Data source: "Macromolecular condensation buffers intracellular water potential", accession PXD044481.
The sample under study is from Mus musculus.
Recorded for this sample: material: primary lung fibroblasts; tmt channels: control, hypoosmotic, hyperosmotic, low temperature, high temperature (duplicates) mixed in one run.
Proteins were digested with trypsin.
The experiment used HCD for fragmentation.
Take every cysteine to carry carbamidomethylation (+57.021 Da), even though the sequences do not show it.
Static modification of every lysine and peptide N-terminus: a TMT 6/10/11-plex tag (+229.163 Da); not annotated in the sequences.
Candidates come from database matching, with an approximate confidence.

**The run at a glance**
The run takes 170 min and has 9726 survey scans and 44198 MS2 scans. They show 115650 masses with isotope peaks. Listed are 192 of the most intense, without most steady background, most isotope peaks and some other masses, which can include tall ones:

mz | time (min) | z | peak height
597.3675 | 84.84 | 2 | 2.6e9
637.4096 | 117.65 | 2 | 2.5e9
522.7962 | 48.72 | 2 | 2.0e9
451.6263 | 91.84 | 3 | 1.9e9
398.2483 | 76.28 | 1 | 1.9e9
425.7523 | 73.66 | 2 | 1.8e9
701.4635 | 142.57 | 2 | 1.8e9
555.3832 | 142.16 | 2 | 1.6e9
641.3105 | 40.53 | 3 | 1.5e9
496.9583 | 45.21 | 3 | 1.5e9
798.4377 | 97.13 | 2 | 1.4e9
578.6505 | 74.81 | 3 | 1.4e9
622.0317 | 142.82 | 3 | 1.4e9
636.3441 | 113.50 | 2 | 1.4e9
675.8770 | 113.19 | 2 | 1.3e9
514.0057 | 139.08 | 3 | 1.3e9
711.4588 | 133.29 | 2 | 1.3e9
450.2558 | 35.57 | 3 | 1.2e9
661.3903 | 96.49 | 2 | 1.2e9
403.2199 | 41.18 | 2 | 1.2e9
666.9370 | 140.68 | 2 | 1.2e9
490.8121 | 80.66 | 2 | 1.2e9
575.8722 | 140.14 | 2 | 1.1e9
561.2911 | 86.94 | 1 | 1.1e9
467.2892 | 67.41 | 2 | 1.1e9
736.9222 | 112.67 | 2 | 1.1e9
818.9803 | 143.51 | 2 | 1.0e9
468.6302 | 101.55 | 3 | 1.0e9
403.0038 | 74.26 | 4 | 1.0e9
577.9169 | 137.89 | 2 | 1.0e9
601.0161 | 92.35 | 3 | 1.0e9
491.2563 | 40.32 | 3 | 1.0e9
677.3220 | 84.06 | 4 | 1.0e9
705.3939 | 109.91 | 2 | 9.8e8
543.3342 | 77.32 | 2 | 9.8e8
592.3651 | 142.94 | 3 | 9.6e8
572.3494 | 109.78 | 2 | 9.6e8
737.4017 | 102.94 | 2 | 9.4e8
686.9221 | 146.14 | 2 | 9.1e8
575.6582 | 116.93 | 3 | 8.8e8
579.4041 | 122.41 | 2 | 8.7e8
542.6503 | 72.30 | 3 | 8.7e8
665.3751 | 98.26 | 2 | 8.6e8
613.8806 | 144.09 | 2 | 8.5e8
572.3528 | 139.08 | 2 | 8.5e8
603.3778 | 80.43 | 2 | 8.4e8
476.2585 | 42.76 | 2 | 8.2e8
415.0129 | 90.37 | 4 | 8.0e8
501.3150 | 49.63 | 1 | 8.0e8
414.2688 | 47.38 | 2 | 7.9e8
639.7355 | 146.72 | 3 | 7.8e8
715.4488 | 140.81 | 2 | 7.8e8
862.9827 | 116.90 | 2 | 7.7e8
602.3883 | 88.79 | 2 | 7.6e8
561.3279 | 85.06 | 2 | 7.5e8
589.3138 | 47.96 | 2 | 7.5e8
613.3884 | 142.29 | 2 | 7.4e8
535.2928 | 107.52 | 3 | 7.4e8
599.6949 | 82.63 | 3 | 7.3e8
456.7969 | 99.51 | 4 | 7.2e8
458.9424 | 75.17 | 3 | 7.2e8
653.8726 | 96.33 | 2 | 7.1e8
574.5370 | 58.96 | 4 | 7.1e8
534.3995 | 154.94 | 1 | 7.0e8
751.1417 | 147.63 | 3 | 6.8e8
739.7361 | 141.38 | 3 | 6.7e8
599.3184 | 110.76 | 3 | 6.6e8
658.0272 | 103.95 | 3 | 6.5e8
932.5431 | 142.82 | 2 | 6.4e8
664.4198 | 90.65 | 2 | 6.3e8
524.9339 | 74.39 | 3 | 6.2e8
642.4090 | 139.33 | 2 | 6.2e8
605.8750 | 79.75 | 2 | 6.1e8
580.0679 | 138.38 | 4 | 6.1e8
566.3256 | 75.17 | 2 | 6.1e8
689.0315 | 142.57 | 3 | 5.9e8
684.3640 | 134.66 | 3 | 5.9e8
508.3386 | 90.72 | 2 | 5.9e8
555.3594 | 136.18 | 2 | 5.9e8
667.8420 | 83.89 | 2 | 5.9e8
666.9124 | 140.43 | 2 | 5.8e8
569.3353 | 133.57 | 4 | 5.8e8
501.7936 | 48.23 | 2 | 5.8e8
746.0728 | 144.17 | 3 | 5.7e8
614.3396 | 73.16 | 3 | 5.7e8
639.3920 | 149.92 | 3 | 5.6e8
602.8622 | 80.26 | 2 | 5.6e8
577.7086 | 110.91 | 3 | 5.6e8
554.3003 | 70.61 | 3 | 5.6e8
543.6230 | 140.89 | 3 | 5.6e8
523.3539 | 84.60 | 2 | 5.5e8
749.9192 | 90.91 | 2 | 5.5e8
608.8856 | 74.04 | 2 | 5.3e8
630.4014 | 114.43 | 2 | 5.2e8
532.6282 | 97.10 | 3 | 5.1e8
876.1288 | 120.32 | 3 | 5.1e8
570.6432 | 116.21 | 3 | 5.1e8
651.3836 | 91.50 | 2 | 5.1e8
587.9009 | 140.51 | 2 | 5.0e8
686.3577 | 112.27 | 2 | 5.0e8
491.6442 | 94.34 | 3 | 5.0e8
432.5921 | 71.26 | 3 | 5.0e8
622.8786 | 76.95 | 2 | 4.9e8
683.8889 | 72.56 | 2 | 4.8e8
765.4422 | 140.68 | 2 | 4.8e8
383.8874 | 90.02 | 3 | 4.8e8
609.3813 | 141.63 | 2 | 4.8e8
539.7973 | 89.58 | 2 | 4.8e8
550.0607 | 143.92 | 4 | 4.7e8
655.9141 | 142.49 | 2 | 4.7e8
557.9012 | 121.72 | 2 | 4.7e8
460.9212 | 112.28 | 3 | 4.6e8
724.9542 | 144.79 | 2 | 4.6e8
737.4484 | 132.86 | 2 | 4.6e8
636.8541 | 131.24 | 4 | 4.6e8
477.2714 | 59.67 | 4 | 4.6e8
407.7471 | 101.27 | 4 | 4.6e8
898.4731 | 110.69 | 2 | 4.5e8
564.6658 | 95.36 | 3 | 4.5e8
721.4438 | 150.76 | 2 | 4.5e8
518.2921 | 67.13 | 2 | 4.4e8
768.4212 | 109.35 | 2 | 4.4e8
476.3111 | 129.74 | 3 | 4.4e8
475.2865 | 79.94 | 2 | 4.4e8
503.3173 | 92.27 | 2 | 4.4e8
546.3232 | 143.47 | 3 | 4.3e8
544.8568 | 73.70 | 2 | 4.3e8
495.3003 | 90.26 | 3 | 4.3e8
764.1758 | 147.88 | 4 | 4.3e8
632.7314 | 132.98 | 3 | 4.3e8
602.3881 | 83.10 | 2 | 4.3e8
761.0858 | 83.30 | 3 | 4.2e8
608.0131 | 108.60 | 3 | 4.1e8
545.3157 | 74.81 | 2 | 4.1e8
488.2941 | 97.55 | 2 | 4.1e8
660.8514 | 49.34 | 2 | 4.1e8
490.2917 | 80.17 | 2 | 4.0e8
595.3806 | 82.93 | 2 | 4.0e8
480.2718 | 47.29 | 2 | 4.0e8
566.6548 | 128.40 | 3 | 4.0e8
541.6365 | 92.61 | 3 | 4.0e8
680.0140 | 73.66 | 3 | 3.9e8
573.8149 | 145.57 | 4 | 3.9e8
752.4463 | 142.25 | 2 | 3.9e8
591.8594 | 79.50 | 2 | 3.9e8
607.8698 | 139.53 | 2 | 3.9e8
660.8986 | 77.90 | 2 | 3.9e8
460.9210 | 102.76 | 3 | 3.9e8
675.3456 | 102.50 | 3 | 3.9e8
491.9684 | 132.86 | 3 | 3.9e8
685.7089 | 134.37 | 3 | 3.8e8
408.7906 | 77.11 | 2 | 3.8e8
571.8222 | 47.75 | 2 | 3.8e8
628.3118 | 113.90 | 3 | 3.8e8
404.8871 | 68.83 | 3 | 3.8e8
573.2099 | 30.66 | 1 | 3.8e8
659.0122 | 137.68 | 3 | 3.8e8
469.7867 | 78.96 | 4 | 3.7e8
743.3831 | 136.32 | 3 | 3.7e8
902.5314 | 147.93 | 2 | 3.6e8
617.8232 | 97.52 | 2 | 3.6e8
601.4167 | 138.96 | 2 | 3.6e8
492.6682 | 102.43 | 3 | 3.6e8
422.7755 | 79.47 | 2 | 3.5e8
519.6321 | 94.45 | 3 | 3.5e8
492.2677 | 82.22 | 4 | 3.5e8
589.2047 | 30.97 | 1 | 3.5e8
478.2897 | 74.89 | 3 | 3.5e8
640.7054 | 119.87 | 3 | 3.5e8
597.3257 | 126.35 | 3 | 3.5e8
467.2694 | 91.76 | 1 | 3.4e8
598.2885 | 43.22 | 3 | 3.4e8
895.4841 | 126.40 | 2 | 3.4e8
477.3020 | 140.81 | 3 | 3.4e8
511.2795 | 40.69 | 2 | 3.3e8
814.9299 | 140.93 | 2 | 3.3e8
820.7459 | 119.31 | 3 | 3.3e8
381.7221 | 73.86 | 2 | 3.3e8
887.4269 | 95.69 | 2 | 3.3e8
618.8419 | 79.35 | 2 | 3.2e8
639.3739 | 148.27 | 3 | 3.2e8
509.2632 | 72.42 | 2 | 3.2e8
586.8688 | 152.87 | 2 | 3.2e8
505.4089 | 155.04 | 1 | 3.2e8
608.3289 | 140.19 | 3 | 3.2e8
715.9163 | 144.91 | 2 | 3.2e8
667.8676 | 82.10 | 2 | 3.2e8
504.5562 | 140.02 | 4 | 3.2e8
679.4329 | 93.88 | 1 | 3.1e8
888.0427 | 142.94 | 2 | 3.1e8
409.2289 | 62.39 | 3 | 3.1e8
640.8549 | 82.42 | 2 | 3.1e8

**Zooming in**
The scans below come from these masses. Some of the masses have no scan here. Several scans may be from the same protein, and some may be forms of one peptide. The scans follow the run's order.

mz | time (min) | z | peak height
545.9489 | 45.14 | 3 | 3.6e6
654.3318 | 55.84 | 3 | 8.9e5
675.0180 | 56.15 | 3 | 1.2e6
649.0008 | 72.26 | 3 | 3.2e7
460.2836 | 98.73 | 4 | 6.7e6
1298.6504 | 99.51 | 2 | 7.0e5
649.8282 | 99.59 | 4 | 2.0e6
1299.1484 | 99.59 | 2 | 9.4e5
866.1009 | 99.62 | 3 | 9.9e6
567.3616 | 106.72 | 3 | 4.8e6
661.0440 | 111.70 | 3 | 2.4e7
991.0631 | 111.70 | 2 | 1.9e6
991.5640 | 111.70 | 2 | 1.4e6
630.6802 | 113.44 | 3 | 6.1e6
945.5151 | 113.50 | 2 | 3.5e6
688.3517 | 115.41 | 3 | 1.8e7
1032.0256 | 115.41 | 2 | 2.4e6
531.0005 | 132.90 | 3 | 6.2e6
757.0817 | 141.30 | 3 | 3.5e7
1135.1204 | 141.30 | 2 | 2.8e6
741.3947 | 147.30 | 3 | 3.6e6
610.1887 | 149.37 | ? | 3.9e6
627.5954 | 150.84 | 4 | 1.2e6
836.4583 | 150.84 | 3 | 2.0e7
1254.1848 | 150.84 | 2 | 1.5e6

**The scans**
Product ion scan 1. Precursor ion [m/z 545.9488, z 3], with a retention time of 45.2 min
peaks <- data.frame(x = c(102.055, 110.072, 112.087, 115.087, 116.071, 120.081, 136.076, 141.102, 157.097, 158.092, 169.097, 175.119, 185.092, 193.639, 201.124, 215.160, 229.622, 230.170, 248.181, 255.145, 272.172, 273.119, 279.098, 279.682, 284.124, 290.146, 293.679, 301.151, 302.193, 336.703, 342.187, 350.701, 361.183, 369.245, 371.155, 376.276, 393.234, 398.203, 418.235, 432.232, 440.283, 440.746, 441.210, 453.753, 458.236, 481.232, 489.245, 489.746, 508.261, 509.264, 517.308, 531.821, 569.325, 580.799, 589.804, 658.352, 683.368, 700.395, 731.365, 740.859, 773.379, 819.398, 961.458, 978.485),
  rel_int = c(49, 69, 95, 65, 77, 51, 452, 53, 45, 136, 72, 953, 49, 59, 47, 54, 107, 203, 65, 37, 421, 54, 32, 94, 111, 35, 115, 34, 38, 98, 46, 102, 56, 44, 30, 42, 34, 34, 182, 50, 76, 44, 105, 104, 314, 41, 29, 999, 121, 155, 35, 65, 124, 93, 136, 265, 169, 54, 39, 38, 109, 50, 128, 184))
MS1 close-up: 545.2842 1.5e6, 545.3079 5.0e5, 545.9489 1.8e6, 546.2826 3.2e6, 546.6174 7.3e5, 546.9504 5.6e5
Candidates, best first:
  RAENYDISPADR 99%
Protein: Ubiquitin-like modifier-activating enzyme 1 (Uba1, Q02053)
Peaks accounted for: 175.119 [y1], 290.146 [y2], 361.183 [y3], 458.236 [y4], 229.622 [y4^2], 658.352 [y6], 773.379 [y7], 193.639 [b1^2], 293.679 [b3^2], 700.395 [b4], 350.701 [b4^2], 432.232 [b5^2], 978.485 [b6], 489.746 [b6^2], 589.804 [b8^2], 731.365 [b11^2], 158.092 [y1-NH3], 273.119 [y2-NH3], 441.210 [y4-NH3], 440.283 [b2-NH3], 569.325 [b3-NH3], 683.368 [b4-NH3], 342.187 [b4-NH3^2], 961.458 [b6-NH3], 481.232 [b6-NH3^2], 580.799 [b8-H2O^2], 141.102 [internal-PA-CO], 157.097 [internal-SP-CO], 169.097 [internal-PA], 185.092 [internal-SP], 201.124 [internal-IS], 279.098 [internal-YD], 284.124 [internal-PAD], 371.155 [internal-SPAD], 102.055 [imm E], 112.087 [imm R-NH3], 136.076 [imm Y], 230.170 [intact tag]

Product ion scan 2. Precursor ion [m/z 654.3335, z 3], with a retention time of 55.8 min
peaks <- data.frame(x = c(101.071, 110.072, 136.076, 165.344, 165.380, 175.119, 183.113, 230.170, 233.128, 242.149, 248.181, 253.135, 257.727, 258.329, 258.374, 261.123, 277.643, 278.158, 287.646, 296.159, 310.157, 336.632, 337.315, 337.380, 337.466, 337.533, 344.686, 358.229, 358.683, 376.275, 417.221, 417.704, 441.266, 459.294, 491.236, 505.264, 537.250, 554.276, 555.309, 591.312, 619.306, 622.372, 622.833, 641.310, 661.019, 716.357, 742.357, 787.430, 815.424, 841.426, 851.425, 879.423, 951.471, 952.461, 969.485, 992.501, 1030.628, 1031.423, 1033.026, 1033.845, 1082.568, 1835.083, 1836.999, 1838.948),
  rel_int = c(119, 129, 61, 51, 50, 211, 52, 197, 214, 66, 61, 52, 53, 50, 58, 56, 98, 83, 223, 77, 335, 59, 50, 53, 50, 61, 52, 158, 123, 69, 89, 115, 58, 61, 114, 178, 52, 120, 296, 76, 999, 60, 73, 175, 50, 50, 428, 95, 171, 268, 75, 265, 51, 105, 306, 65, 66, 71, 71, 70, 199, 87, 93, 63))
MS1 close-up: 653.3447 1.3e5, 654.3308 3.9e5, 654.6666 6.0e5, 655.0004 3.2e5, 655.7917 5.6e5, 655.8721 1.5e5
Candidates, best first:
  QM(+15.99)NPYIQVTSHQNR 99%
Protein: Ubiquitin-like modifier-activating enzyme 1 (Uba1, Q02053)
Peaks accounted for: 175.119 [y1], 417.221 [y3], 554.276 [y4], 277.643 [y4^2], 641.310 [y5], 742.357 [y6], 841.426 [y7], 969.485 [y8], 1082.568 [y9], 358.229 [b1], 505.264 [b2], 619.306 [b3], 716.357 [b4], 879.423 [b5], 992.501 [b6], 537.250 [y4-NH3], 951.471 [y8-H2O], 952.461 [y8-NH3], 441.266 [b2-CH4SO], 555.309 [b3-CH4SO], 815.424 [b5-CH4SO], 591.312 [a3], 851.425 [a5], 233.128 [internal-PY-CO], 242.149 [internal-IQ], 261.123 [internal-PY], 101.071 [imm Q], 110.072 [imm H], 136.076 [imm Y], 230.170 [intact tag]

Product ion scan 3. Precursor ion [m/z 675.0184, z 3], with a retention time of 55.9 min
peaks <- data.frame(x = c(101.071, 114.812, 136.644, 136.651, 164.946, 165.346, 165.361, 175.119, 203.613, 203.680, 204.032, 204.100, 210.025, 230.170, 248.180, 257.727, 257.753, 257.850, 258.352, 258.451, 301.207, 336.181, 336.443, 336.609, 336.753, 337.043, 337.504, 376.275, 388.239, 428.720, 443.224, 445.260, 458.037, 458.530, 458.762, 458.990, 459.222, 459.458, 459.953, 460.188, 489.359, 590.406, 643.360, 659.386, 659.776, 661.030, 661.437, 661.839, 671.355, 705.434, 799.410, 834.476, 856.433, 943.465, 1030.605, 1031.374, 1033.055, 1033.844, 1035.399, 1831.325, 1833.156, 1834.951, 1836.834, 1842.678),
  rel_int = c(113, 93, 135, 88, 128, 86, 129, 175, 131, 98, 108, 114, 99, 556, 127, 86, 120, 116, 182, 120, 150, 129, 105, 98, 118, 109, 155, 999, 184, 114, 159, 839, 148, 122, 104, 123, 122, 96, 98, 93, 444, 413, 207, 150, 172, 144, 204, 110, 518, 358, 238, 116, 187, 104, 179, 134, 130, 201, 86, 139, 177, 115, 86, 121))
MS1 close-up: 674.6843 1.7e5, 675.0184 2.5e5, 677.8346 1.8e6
Candidates, best first:
  ASGPEQGSSGTEDTLK isolated at M+1 99%
Protein: TRIO and F-actin-binding protein (Triobp, Q99KW3)
Peaks accounted for: 376.275 [y1], 489.359 [y2], 590.406 [y3], 705.434 [y4], 834.476 [y5], 301.207 [b1], 388.239 [b2], 445.260 [b3], 671.355 [b5], 799.410 [b6], 856.433 [b7], 943.465 [b8], 643.360 [a5], 101.071 [imm Q], 230.170 [intact tag]

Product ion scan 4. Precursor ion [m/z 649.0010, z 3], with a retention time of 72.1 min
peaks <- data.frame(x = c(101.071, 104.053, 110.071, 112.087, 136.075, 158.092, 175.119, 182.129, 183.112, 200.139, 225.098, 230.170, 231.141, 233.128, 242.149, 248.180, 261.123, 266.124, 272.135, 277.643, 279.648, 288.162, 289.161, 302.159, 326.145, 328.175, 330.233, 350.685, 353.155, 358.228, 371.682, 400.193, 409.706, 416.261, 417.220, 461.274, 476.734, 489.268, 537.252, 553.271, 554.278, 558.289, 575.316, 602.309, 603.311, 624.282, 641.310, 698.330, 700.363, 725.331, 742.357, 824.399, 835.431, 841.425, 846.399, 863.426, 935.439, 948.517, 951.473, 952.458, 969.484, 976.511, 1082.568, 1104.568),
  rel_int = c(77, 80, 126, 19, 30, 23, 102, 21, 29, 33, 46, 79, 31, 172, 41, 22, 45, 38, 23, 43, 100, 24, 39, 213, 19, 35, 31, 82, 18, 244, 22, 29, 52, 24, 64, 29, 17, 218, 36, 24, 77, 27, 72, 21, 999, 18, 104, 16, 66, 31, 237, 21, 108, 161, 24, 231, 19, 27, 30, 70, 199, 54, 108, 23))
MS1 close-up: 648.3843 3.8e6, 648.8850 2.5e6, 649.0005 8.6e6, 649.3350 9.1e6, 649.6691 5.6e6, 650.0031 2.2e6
Against scan 2, this peptide measures about 16.00 Da lighter. The peaks in common include scan 2's y3, y4, y4^2, y5, y6, y7, y8 and y9. Moved by the same mass: scan 2's b2 to 489.268, b3 to 603.311, b4 to 700.363, b5 to 863.426, b6 to 976.511.
Candidates, best first:
  QMNPYIQVTSHQNR 99%
Protein: Ubiquitin-like modifier-activating enzyme 1 (Uba1, Q02053)
Peaks accounted for: 175.119 [y1], 289.161 [y2], 417.220 [y3], 554.278 [y4], 277.643 [y4^2], 641.310 [y5], 742.357 [y6], 371.682 [y6^2], 841.425 [y7], 969.484 [y8], 1082.568 [y9], 358.228 [b1], 489.268 [b2], 603.311 [b3], 700.363 [b4], 863.426 [b5], 976.511 [b6], 1104.568 [b7], 158.092 [y1-NH3], 272.135 [y2-NH3], 400.193 [y3-NH3], 537.252 [y4-NH3], 624.282 [y5-NH3], 725.331 [y6-NH3], 824.399 [y7-NH3], 951.473 [y8-H2O], 952.458 [y8-NH3], 476.734 [y8-NH3^2], 846.399 [b5-NH3], 330.233 [a1], 461.274 [a2], 575.316 [a3], 835.431 [a5], 948.517 [a6], 225.098 [internal-SH], 233.128 [internal-PY-CO], 242.149 [internal-IQ], 261.123 [internal-PY], 266.124 [internal-HQ], 326.145 [internal-TSH], 353.155 [internal-SHQ], 101.071 [imm Q], 104.053 [imm M], 110.071 [imm H], 112.087 [imm R-NH3], 136.075 [imm Y], 230.170 [intact tag]

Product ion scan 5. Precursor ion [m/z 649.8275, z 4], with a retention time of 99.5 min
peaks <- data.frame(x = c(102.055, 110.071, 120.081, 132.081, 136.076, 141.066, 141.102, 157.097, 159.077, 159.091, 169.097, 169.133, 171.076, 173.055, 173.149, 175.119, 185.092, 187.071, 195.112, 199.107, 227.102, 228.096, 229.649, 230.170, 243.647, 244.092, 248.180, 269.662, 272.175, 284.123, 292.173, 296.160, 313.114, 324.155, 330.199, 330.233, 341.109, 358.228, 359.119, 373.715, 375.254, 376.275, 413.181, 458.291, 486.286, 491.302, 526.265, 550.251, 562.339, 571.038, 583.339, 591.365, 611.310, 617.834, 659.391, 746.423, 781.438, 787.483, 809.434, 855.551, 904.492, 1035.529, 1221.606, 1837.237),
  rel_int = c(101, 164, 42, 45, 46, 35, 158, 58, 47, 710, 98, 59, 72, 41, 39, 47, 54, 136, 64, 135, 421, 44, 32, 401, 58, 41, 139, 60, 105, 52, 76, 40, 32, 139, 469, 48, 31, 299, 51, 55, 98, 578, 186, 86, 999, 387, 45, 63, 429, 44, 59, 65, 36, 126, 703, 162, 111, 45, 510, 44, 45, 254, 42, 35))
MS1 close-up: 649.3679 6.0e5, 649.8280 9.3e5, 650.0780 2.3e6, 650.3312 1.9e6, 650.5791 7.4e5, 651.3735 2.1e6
Candidates, best first:
  QQPPEPEWIGDGEGTSPADK 99%
Protein: ATP-binding cassette sub-family F member 1 (Abcf1, Q6P542)
Peaks accounted for: 376.275 [y1], 491.302 [y2], 562.339 [y3], 659.391 [y4], 330.199 [y4^2], 746.423 [y5], 373.715 [y5^2], 904.492 [y7], 358.228 [b1], 486.286 [b2], 583.339 [b3], 809.434 [b5], 1035.529 [b7], 1221.606 [b8], 330.233 [a1], 458.291 [a2], 781.438 [a5], 141.066 [internal-GT-H2O], 141.102 [internal-PA-CO], 157.097 [internal-SP-CO], 159.077 [internal-GT], 169.097 [internal-PA], 173.055 [internal-GD], 185.092 [internal-SP], 187.071 [internal-GE], 195.112 [internal-PP], 199.107 [internal-PE-CO], 227.102 [internal-PE], 244.092 [internal-GEG], 284.123 [internal-PAD], 324.155 [internal-PPE], 359.119 [internal-GDGE], 413.181 [internal-PEW], 526.265 [internal-PEWI], 550.251 [internal-PPEPE], 102.055 [imm E], 159.091 [imm W], 230.170 [intact tag]

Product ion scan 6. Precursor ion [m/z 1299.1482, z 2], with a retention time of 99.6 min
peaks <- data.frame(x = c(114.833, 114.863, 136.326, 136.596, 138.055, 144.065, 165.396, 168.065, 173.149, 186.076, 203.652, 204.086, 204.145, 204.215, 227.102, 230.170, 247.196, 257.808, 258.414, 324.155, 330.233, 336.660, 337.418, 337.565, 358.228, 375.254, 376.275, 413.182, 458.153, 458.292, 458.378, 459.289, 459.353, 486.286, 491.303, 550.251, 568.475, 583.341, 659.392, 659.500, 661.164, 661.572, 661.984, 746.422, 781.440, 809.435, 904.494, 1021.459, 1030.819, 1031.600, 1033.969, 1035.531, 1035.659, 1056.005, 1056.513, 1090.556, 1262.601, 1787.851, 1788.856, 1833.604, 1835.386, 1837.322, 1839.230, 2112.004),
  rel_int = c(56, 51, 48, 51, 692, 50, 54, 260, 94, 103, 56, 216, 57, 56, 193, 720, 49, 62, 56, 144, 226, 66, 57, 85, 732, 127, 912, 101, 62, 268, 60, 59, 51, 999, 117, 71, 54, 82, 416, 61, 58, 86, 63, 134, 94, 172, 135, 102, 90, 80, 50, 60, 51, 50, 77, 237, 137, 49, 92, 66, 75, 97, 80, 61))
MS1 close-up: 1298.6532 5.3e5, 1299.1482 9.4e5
Candidates, best first:
  QQPPEPEWIGDGEGTSPADK isolated at M+1 99%
Protein: ATP-binding cassette sub-family F member 1 (Abcf1, Q6P542)
Peaks accounted for: 376.275 [y1], 491.303 [y2], 659.392 [y4], 746.422 [y5], 904.494 [y7], 1090.556 [y9], 1262.601 [y11], 1787.851 [y15], 1056.005 [y18^2], 358.228 [b1], 486.286 [b2], 583.341 [b3], 809.435 [b5], 1035.531 [b7], 330.233 [a1], 458.292 [a2], 781.440 [a5], 227.102 [internal-PE], 324.155 [internal-PPE], 413.182 [internal-PEW], 550.251 [internal-PPEPE], 230.170 [intact tag], 1056.513 [y18^2 13C], 1788.856 [y15 13C]

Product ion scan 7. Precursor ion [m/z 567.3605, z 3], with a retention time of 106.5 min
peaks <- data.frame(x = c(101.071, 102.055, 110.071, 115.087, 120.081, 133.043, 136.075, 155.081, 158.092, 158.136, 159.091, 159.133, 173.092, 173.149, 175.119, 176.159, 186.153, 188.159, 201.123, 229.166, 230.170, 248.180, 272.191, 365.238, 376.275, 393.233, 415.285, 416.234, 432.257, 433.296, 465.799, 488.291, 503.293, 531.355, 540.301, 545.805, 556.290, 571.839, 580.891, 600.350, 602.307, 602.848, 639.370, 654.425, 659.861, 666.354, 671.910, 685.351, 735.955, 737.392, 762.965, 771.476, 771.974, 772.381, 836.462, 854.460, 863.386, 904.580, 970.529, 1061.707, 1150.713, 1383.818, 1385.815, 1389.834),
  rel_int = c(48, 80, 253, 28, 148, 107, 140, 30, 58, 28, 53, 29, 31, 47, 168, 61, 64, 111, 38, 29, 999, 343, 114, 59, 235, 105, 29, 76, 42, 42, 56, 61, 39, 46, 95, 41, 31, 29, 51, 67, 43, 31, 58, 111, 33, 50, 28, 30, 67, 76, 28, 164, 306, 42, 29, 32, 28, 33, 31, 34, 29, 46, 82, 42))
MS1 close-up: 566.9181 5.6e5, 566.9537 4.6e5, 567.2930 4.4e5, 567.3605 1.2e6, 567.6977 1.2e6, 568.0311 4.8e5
Candidates, best first:
  YFVSQLKK 98%
Protein: Large ribosomal subunit protein eL20 (Rpl18a, P62717)
Peaks accounted for: 376.275 [y1], 1061.707 [y5], 531.355 [y5^2], 580.891 [y6^2], 654.425 [y7^2], 393.233 [b1], 540.301 [b2], 639.370 [b3], 854.460 [b5], 365.238 [a1], 101.071 [imm Q], 120.081 [imm F], 136.075 [imm Y], 230.170 [intact tag]

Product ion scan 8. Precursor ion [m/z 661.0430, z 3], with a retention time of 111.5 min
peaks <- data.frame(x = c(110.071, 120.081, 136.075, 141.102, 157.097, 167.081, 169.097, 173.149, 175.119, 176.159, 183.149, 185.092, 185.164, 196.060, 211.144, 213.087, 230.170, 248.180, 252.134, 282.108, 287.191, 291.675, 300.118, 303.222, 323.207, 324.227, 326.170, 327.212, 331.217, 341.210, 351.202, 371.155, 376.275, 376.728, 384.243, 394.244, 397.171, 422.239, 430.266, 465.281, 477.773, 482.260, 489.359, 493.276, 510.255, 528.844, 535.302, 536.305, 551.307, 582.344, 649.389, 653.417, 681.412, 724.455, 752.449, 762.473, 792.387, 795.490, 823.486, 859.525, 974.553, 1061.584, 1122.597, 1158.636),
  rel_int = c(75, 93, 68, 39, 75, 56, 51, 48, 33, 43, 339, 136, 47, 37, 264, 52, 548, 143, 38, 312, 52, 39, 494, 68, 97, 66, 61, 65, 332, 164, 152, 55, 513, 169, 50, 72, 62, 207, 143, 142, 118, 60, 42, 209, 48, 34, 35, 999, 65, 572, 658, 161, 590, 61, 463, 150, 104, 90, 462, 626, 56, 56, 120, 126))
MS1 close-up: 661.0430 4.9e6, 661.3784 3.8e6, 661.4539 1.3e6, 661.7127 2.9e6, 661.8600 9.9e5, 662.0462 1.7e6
Candidates, best first:
  TPPGVAAPSDPLLCK 99%
Protein: RNA-binding motif, single-stranded-interacting protein 2 (Rbms2, Q8VC70)
Peaks accounted for: 376.275 [y1], 536.305 [y2], 649.389 [y3], 762.473 [y4], 859.525 [y5], 430.266 [y5^2], 974.553 [y6], 1061.584 [y7], 1158.636 [y8], 331.217 [b1], 582.344 [b4], 681.412 [b5], 752.449 [b6], 823.486 [b7], 1122.597 [b10], 303.222 [a1], 653.417 [a5], 724.455 [a6], 795.490 [a7], 141.102 [internal-AP-CO], 157.097 [internal-GV], 167.081 [internal-PS-H2O], 169.097 [internal-AP], 183.149 [internal-PL-CO], 185.092 [internal-PS], 211.144 [internal-PL], 213.087 [internal-DP], 252.134 [internal-PPG], 282.108 [internal-PSD-H2O], 300.118 [internal-PSD], 324.227 [internal-PLL], 326.170 [internal-DPL], 351.202 [internal-PPGV], 371.155 [internal-APSD], 397.171 [internal-PSDP], 422.239 [internal-PPGVA], 493.276 [internal-PPGVAA], 510.255 [internal-PSDPL], 230.170 [intact tag]

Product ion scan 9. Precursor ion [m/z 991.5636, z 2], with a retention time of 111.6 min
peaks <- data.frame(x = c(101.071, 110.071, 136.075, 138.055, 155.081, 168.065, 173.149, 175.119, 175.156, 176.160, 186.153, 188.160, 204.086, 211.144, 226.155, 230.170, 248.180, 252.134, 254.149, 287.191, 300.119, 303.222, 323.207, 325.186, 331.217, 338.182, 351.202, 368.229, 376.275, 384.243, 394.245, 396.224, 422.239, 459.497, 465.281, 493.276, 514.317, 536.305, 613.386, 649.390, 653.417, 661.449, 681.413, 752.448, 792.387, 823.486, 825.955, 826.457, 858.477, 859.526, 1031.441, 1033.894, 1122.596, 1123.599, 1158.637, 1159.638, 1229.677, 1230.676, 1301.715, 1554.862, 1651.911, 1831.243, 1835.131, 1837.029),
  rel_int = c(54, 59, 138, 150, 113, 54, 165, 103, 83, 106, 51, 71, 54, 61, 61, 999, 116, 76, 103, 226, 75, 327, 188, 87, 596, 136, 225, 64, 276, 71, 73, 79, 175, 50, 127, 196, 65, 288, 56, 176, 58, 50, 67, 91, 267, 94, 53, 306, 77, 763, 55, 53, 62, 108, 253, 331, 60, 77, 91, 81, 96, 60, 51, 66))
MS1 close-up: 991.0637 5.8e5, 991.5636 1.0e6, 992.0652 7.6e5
Candidates, best first:
  TPPGVAAPSDPLLCK isolated at M+1 99%
Protein: RNA-binding motif, single-stranded-interacting protein 2 (Rbms2, Q8VC70)
Peaks accounted for: 376.275 [y1], 536.305 [y2], 649.390 [y3], 859.526 [y5], 1158.637 [y8], 1229.677 [y9], 825.955 [y14^2], 331.217 [b1], 681.413 [b5], 752.448 [b6], 823.486 [b7], 1122.596 [b10], 303.222 [a1], 653.417 [a5], 252.134 [internal-PPG], 254.149 [internal-PGV], 300.119 [internal-PSD], 325.186 [internal-PGVA], 351.202 [internal-PPGV], 396.224 [internal-PGVAA], 422.239 [internal-PPGVA], 493.276 [internal-PPGVAA], 230.170 [intact tag], 826.457 [y14^2 13C], 1123.599 [b10 13C], 1159.638 [y8 13C], 1230.676 [y9 13C]

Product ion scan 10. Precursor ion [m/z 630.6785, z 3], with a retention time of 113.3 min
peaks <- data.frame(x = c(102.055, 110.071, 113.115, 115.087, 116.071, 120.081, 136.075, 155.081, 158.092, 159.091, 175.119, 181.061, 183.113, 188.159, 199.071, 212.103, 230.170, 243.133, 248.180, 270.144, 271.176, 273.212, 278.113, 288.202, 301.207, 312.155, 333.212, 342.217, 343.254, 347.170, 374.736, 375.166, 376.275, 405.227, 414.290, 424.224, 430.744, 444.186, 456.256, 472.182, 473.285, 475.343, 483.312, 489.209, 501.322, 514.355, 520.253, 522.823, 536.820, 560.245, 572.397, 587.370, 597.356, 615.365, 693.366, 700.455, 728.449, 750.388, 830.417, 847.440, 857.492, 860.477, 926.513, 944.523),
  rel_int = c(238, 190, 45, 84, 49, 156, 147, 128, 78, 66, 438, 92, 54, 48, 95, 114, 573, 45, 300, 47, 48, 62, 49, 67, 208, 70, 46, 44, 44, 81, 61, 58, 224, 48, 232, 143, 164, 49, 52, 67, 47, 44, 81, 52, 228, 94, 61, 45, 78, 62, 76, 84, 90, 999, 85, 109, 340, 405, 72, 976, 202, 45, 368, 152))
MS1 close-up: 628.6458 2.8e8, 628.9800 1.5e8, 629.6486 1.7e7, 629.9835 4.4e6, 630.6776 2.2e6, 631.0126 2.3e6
Candidates, best first:
  ALSNLESVPGGYNALR 99%
Protein: Ubiquilin-4 (Ubqln4, Q99NB8)
Peaks accounted for: 175.119 [y1], 288.202 [y2], 473.285 [y4], 693.366 [y6], 750.388 [y7], 847.440 [y8], 424.224 [y8^2], 301.207 [b1], 414.290 [b2], 501.322 [b3], 615.365 [b4], 728.449 [b5], 857.492 [b6], 944.523 [b7], 158.092 [y1-NH3], 271.176 [y2-NH3], 342.217 [y3-NH3], 456.256 [y4-NH3], 830.417 [y8-NH3], 483.312 [b3-H2O], 597.356 [b4-H2O], 926.513 [b7-H2O], 273.212 [a1], 587.370 [a4], 700.455 [a5], 155.081 [internal-PG], 212.103 [internal-PGG], 243.133 [internal-LE], 278.113 [internal-YN], 375.166 [internal-PGGY], 489.209 [internal-PGGYN], 560.245 [internal-PGGYNA], 102.055 [imm E], 136.075 [imm Y], 230.170 [intact tag]

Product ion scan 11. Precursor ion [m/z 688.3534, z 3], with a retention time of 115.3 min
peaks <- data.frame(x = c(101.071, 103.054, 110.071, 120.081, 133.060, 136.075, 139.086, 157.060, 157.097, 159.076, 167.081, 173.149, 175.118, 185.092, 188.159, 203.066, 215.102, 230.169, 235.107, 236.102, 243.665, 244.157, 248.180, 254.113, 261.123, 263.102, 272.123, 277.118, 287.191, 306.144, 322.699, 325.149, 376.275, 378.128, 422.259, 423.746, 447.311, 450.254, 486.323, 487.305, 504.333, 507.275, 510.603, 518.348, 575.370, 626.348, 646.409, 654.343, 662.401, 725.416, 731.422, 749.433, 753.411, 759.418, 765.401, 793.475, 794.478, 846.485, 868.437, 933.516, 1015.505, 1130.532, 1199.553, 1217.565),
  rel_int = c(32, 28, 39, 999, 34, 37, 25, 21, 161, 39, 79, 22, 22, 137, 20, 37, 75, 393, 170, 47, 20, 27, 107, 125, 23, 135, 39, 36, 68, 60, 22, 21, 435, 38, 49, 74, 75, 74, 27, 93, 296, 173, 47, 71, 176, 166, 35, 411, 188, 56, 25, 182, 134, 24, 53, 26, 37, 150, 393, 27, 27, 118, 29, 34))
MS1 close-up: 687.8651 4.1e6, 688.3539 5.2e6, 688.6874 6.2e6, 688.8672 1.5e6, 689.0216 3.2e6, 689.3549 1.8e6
Candidates, best first:
  GYGFVDFDSPSSAQK 99%
Protein: RNA-binding motif, single-stranded-interacting protein 2 (Rbms2, Q8VC70)
Peaks accounted for: 376.275 [y1], 504.333 [y2], 575.370 [y3], 662.401 [y4], 749.433 [y5], 846.485 [y6], 423.746 [y6^2], 933.516 [y7], 287.191 [b1], 450.254 [b2], 507.275 [b3], 654.343 [b4], 753.411 [b5], 868.437 [b6], 1015.505 [b7], 1130.532 [b8], 1217.565 [b9], 486.323 [y2-H2O], 487.305 [y2-NH3], 244.157 [y2-NH3^2], 322.699 [y4-H2O^2], 731.422 [y5-H2O], 1199.553 [b9-H2O], 422.259 [a2], 626.348 [a4], 725.416 [a5], 157.097 [internal-SP-CO], 159.076 [internal-SA], 167.081 [internal-SP-H2O], 185.092 [internal-SP], 203.066 [internal-DS], 215.102 [internal-VD], 235.107 [internal-DF-CO], 254.113 [internal-SPS-H2O], 263.102 [internal-DF], 272.123 [internal-SPS], 378.128 [internal-DFD], 101.071 [imm Q], 120.081 [imm F], 136.075 [imm Y], 230.169 [intact tag]

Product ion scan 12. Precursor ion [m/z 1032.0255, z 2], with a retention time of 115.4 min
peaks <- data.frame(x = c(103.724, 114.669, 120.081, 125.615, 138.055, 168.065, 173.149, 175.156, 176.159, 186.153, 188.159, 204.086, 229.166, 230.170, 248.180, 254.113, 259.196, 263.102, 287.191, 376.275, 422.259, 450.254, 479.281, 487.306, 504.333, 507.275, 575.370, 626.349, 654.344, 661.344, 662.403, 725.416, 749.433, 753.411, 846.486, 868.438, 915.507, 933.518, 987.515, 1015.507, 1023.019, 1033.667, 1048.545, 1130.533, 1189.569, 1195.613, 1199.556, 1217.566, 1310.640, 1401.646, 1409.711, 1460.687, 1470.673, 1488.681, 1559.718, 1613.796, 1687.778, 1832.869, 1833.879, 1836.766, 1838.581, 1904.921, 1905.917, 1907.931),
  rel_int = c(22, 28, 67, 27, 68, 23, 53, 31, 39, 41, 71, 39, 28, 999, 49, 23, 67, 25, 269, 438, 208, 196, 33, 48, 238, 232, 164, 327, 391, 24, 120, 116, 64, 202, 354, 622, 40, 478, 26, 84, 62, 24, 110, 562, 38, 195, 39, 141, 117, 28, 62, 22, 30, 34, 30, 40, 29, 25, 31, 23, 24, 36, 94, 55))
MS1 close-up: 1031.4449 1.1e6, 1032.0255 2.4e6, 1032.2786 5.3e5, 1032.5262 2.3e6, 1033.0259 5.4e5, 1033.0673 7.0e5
Same neutral mass as scan 11, in a different charge state and at about the same time. The peaks in common include scan 11's b9, y1, y2, y3, y4, y5, y6 and y7.
Candidates, best first:
  GYGFVDFDSPSSAQK 99%
Protein: RNA-binding motif, single-stranded-interacting protein 2 (Rbms2, Q8VC70)
Peaks accounted for: 376.275 [y1], 504.333 [y2], 575.370 [y3], 662.403 [y4], 749.433 [y5], 846.486 [y6], 933.518 [y7], 1048.545 [y8], 1195.613 [y9], 1310.640 [y10], 1409.711 [y11], 1613.796 [y13], 287.191 [b1], 450.254 [b2], 507.275 [b3], 654.344 [b4], 753.411 [b5], 868.438 [b6], 1015.507 [b7], 1130.533 [b8], 1217.566 [b9], 1401.646 [b11], 1488.681 [b12], 1559.718 [b13], 1687.778 [b14], 487.306 [y2-NH3], 915.507 [y7-H2O], 1199.556 [b9-H2O], 1470.673 [b12-H2O], 259.196 [a1], 422.259 [a2], 479.281 [a3], 626.349 [a4], 725.416 [a5], 987.515 [a7], 1189.569 [a9], 1460.687 [a12], 1023.019 [prec-H2O^2], 263.102 [internal-DF], 120.081 [imm F], 230.170 [intact tag]

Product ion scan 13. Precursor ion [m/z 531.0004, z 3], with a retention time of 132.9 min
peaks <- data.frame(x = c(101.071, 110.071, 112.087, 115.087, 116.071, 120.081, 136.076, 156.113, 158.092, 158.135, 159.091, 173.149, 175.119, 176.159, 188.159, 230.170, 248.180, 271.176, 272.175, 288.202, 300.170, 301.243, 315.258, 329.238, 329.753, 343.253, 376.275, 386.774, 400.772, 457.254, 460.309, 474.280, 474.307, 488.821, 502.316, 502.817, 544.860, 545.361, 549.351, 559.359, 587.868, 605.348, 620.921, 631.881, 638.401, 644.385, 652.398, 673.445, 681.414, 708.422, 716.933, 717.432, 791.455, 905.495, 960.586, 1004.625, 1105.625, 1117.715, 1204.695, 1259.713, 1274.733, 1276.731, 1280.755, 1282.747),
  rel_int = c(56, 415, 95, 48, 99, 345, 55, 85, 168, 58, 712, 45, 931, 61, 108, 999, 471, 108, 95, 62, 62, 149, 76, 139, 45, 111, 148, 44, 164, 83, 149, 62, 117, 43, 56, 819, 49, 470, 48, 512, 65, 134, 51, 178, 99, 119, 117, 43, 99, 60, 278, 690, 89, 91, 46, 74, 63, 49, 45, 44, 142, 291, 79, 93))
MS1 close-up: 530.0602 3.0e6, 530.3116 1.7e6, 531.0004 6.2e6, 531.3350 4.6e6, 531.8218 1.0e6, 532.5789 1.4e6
Candidates, best first:
  VKNFGIWLR 99%
Protein: Large ribosomal subunit protein eL20 (Rpl18a, P62717)
Peaks accounted for: 175.119 [y1], 288.202 [y2], 474.280 [y3], 644.385 [y5], 791.455 [y6], 905.495 [y7], 631.881 [y8^2], 329.238 [b1], 400.772 [b3^2], 474.307 [b4^2], 1004.625 [b5], 502.817 [b5^2], 1117.715 [b6], 559.359 [b6^2], 652.398 [b7^2], 158.092 [y1-NH3], 271.176 [y2-NH3], 457.254 [y3-NH3], 301.243 [a1], 272.175 [internal-IW-CO], 300.170 [internal-IW], 112.087 [imm R-NH3], 120.081 [imm F], 159.091 [imm W], 230.170 [intact tag]

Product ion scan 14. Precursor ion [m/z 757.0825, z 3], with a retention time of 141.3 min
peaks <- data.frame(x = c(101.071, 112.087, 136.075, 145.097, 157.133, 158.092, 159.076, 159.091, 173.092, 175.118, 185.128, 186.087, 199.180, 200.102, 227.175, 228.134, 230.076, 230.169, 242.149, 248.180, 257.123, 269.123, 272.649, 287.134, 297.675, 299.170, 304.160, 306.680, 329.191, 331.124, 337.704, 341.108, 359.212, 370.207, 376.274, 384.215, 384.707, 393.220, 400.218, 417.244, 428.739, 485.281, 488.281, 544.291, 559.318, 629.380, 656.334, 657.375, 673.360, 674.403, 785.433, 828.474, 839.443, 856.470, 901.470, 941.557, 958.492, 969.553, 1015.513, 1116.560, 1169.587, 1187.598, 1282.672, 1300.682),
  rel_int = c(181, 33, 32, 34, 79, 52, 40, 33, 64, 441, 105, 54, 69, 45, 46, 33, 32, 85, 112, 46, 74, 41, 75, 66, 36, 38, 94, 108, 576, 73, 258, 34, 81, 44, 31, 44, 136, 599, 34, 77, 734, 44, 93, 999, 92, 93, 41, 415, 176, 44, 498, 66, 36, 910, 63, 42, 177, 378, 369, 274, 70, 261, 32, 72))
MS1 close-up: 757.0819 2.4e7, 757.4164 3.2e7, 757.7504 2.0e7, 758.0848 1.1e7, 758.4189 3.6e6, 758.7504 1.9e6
Candidates, best first:
  EANLQALIATGGDINAAIER 99%
Protein: Ubiquilin-4 (Ubqln4, Q99NB8) (or a close relative)
Peaks accounted for: 175.118 [y1], 304.160 [y2], 417.244 [y3], 488.281 [y4], 559.318 [y5], 673.360 [y6], 901.470 [y8], 958.492 [y9], 1015.513 [y10], 1116.560 [y11], 1187.598 [y12], 1300.682 [y13], 359.212 [b1], 544.291 [b3], 657.375 [b4], 785.433 [b5], 856.470 [b6], 969.553 [b7], 158.092 [y1-NH3], 287.134 [y2-NH3], 400.218 [y3-NH3], 656.334 [y6-NH3], 1169.587 [y12-H2O], 1282.672 [y13-H2O], 839.443 [b6-NH3], 629.380 [a4], 828.474 [a6], 941.557 [a7], 145.097 [internal-AT-CO], 157.133 [internal-AL-CO], 159.076 [internal-TG], 173.092 [internal-AT], 185.128 [internal-AL], 186.087 [internal-AN], 199.180 [internal-LI-CO], 200.102 [internal-QA], 227.175 [internal-LI], 228.134 [internal-NL], 230.076 [internal-GGD], 242.149 [internal-LQ], 257.123 [internal-NAA], 299.170 [internal-ANL], 331.124 [internal-TGGD], 370.207 [internal-INAA], 101.071 [imm Q], 112.087 [imm R-NH3], 230.169 [intact tag]

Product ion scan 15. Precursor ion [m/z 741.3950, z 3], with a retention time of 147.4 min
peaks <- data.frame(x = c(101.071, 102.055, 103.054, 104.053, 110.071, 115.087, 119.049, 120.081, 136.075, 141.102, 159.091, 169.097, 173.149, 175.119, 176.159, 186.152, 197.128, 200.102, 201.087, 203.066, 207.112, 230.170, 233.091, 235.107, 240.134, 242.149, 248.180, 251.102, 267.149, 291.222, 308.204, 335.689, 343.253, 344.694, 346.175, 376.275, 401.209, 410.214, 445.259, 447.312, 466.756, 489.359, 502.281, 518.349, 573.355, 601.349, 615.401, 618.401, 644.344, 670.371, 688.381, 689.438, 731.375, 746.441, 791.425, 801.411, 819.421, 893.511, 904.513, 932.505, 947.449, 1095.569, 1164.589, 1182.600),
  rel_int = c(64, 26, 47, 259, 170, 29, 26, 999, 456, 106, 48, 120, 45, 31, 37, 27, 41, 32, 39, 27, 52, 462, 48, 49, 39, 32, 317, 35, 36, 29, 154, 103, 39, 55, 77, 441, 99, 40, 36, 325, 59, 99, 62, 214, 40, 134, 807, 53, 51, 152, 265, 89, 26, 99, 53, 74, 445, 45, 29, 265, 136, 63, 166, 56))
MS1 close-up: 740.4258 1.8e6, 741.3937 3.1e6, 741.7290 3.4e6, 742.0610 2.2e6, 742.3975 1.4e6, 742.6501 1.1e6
Candidates, best first:
  SQGVSMLYSFFMPAAK 99%
Protein: Ubiquitin-like modifier-activating enzyme 1 (Uba1, Q02053)
Peaks accounted for: 376.275 [y1], 447.312 [y2], 518.349 [y3], 615.401 [y4], 308.204 [y4^2], 746.441 [y5], 893.511 [y6], 445.259 [b2], 502.281 [b3], 601.349 [b4], 688.381 [b5], 819.421 [b6], 932.505 [b7], 1095.569 [b8], 1182.600 [b9], 670.371 [b5-H2O], 801.411 [b6-H2O], 1164.589 [b9-H2O], 573.355 [a4], 791.425 [a6], 904.513 [a7], 141.102 [internal-PA-CO], 169.097 [internal-PA], 207.112 [internal-SF-CO], 233.091 [internal-YS-H2O], 235.107 [internal-SF], 240.134 [internal-PAA], 251.102 [internal-YS], 101.071 [imm Q], 104.053 [imm M], 120.081 [imm F], 136.075 [imm Y], 230.170 [intact tag]

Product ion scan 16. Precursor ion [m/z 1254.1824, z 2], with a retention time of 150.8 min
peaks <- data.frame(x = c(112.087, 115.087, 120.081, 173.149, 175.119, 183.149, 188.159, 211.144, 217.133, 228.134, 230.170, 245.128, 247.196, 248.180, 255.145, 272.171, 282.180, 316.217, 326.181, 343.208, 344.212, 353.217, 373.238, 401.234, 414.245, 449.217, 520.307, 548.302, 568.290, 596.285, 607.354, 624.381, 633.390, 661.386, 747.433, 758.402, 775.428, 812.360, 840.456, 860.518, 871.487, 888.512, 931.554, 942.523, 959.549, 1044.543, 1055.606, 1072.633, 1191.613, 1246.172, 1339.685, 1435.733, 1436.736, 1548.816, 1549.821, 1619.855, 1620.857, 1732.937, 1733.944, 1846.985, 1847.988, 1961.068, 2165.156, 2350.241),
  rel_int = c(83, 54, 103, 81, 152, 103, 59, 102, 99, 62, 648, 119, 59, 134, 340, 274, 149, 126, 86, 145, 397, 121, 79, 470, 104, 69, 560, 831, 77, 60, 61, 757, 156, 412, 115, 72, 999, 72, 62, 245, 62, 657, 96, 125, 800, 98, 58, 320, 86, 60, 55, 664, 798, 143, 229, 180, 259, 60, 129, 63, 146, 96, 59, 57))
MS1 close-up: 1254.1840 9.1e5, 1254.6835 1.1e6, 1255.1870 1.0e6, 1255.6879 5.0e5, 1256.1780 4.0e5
Candidates, best first:
  NGFLNLALPFFGFSEPLAAPR 99%
Protein: Ubiquitin-like modifier-activating enzyme 1 (Uba1, Q02053)
Peaks accounted for: 175.119 [y1], 272.171 [y2], 343.208 [y3], 414.245 [y4], 624.381 [y6], 840.456 [y8], 1044.543 [y10], 1191.613 [y11], 1435.733 [y13], 1548.816 [y14], 1619.855 [y15], 1732.937 [y16], 1846.985 [y17], 344.212 [b1], 401.234 [b2], 548.302 [b3], 661.386 [b4], 775.428 [b5], 888.512 [b6], 959.549 [b7], 1072.633 [b8], 2165.156 [b18], 255.145 [y2-NH3], 326.181 [y3-NH3], 607.354 [y6-NH3], 758.402 [b5-NH3], 871.487 [b6-NH3], 942.523 [b7-NH3], 1055.606 [b8-NH3], 316.217 [a1], 373.238 [a2], 520.307 [a3], 633.390 [a4], 747.433 [a5], 860.518 [a6], 931.554 [a7], 183.149 [internal-LP-CO], 211.144 [internal-LP], 217.133 [internal-PF-CO], 228.134 [internal-LN], 245.128 [internal-PF], 282.180 [internal-ALP], 353.217 [internal-PLAA], 449.217 [internal-PFFG], 596.285 [internal-PFFGF], 112.087 [imm R-NH3], 120.081 [imm F], 230.170 [intact tag], 1436.736 [y13 13C], 1549.821 [y14 13C], 1620.857 [y15 13C]

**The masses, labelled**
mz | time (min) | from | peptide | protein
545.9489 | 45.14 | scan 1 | RAENYDISPADR | Uba1
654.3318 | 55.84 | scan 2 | QM(+15.99)NPYIQVTSHQNR | Uba1
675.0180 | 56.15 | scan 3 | ASGPEQGSSGTEDTLK isolated at M+1 | Triobp
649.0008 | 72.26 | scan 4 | QMNPYIQVTSHQNR | Uba1
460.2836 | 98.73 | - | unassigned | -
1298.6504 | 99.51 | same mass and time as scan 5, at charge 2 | QQPPEPEWIGDGEGTSPADK | Abcf1
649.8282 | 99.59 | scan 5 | QQPPEPEWIGDGEGTSPADK | Abcf1
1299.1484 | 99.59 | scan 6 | QQPPEPEWIGDGEGTSPADK isolated at M+1 | Abcf1
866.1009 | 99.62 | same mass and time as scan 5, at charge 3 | QQPPEPEWIGDGEGTSPADK | Abcf1
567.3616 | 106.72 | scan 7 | YFVSQLKK | Rpl18a
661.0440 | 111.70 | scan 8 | TPPGVAAPSDPLLCK | Rbms2
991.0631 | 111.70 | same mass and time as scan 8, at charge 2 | TPPGVAAPSDPLLCK | Rbms2
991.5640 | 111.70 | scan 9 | TPPGVAAPSDPLLCK isolated at M+1 | Rbms2
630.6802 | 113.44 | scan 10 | ALSNLESVPGGYNALR | Ubqln4
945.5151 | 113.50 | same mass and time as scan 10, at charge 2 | ALSNLESVPGGYNALR | Ubqln4
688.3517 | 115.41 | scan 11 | GYGFVDFDSPSSAQK | Rbms2
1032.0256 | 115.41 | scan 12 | GYGFVDFDSPSSAQK | Rbms2
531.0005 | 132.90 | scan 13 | VKNFGIWLR | Rpl18a
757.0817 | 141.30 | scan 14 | EANLQALIATGGDINAAIER | Ubqln4 (or a close relative)
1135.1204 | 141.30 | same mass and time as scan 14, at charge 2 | EANLQALIATGGDINAAIER | Ubqln4 (or a close relative)
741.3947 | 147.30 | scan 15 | SQGVSMLYSFFMPAAK | Uba1
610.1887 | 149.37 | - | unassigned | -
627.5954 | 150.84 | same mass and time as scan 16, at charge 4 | NGFLNLALPFFGFSEPLAAPR | Uba1
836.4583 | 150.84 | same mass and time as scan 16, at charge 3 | NGFLNLALPFFGFSEPLAAPR | Uba1
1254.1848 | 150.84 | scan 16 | NGFLNLALPFFGFSEPLAAPR | Uba1

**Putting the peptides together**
- Scans 1, 2, 4, 15 and 16: 4 peptides of Ubiquitin-like modifier-activating enzyme 1 (Uba1, Q02053). These scans cover residues 538-551, 869-880, 924-944 and 991-1006 of its 1058 residues.
- Scans 7 and 13: 2 peptides of Large ribosomal subunit protein eL20 (Rpl18a, P62717). These scans cover residues 46-53 and 75-83 of its 176 residues.
- Scans 8, 9, 11 and 12: 2 peptides of RNA-binding motif, single-stranded-interacting protein 2 (Rbms2, Q8VC70). These scans cover residues 100-114 and 204-218 of its 383 residues.
- Scans 10 and 14: 2 peptides of Ubiquilin-4 (Ubqln4, Q99NB8). These scans cover residues 263-278 and 570-589 of its 596 residues. 1 of the peptides could also come from a close relative.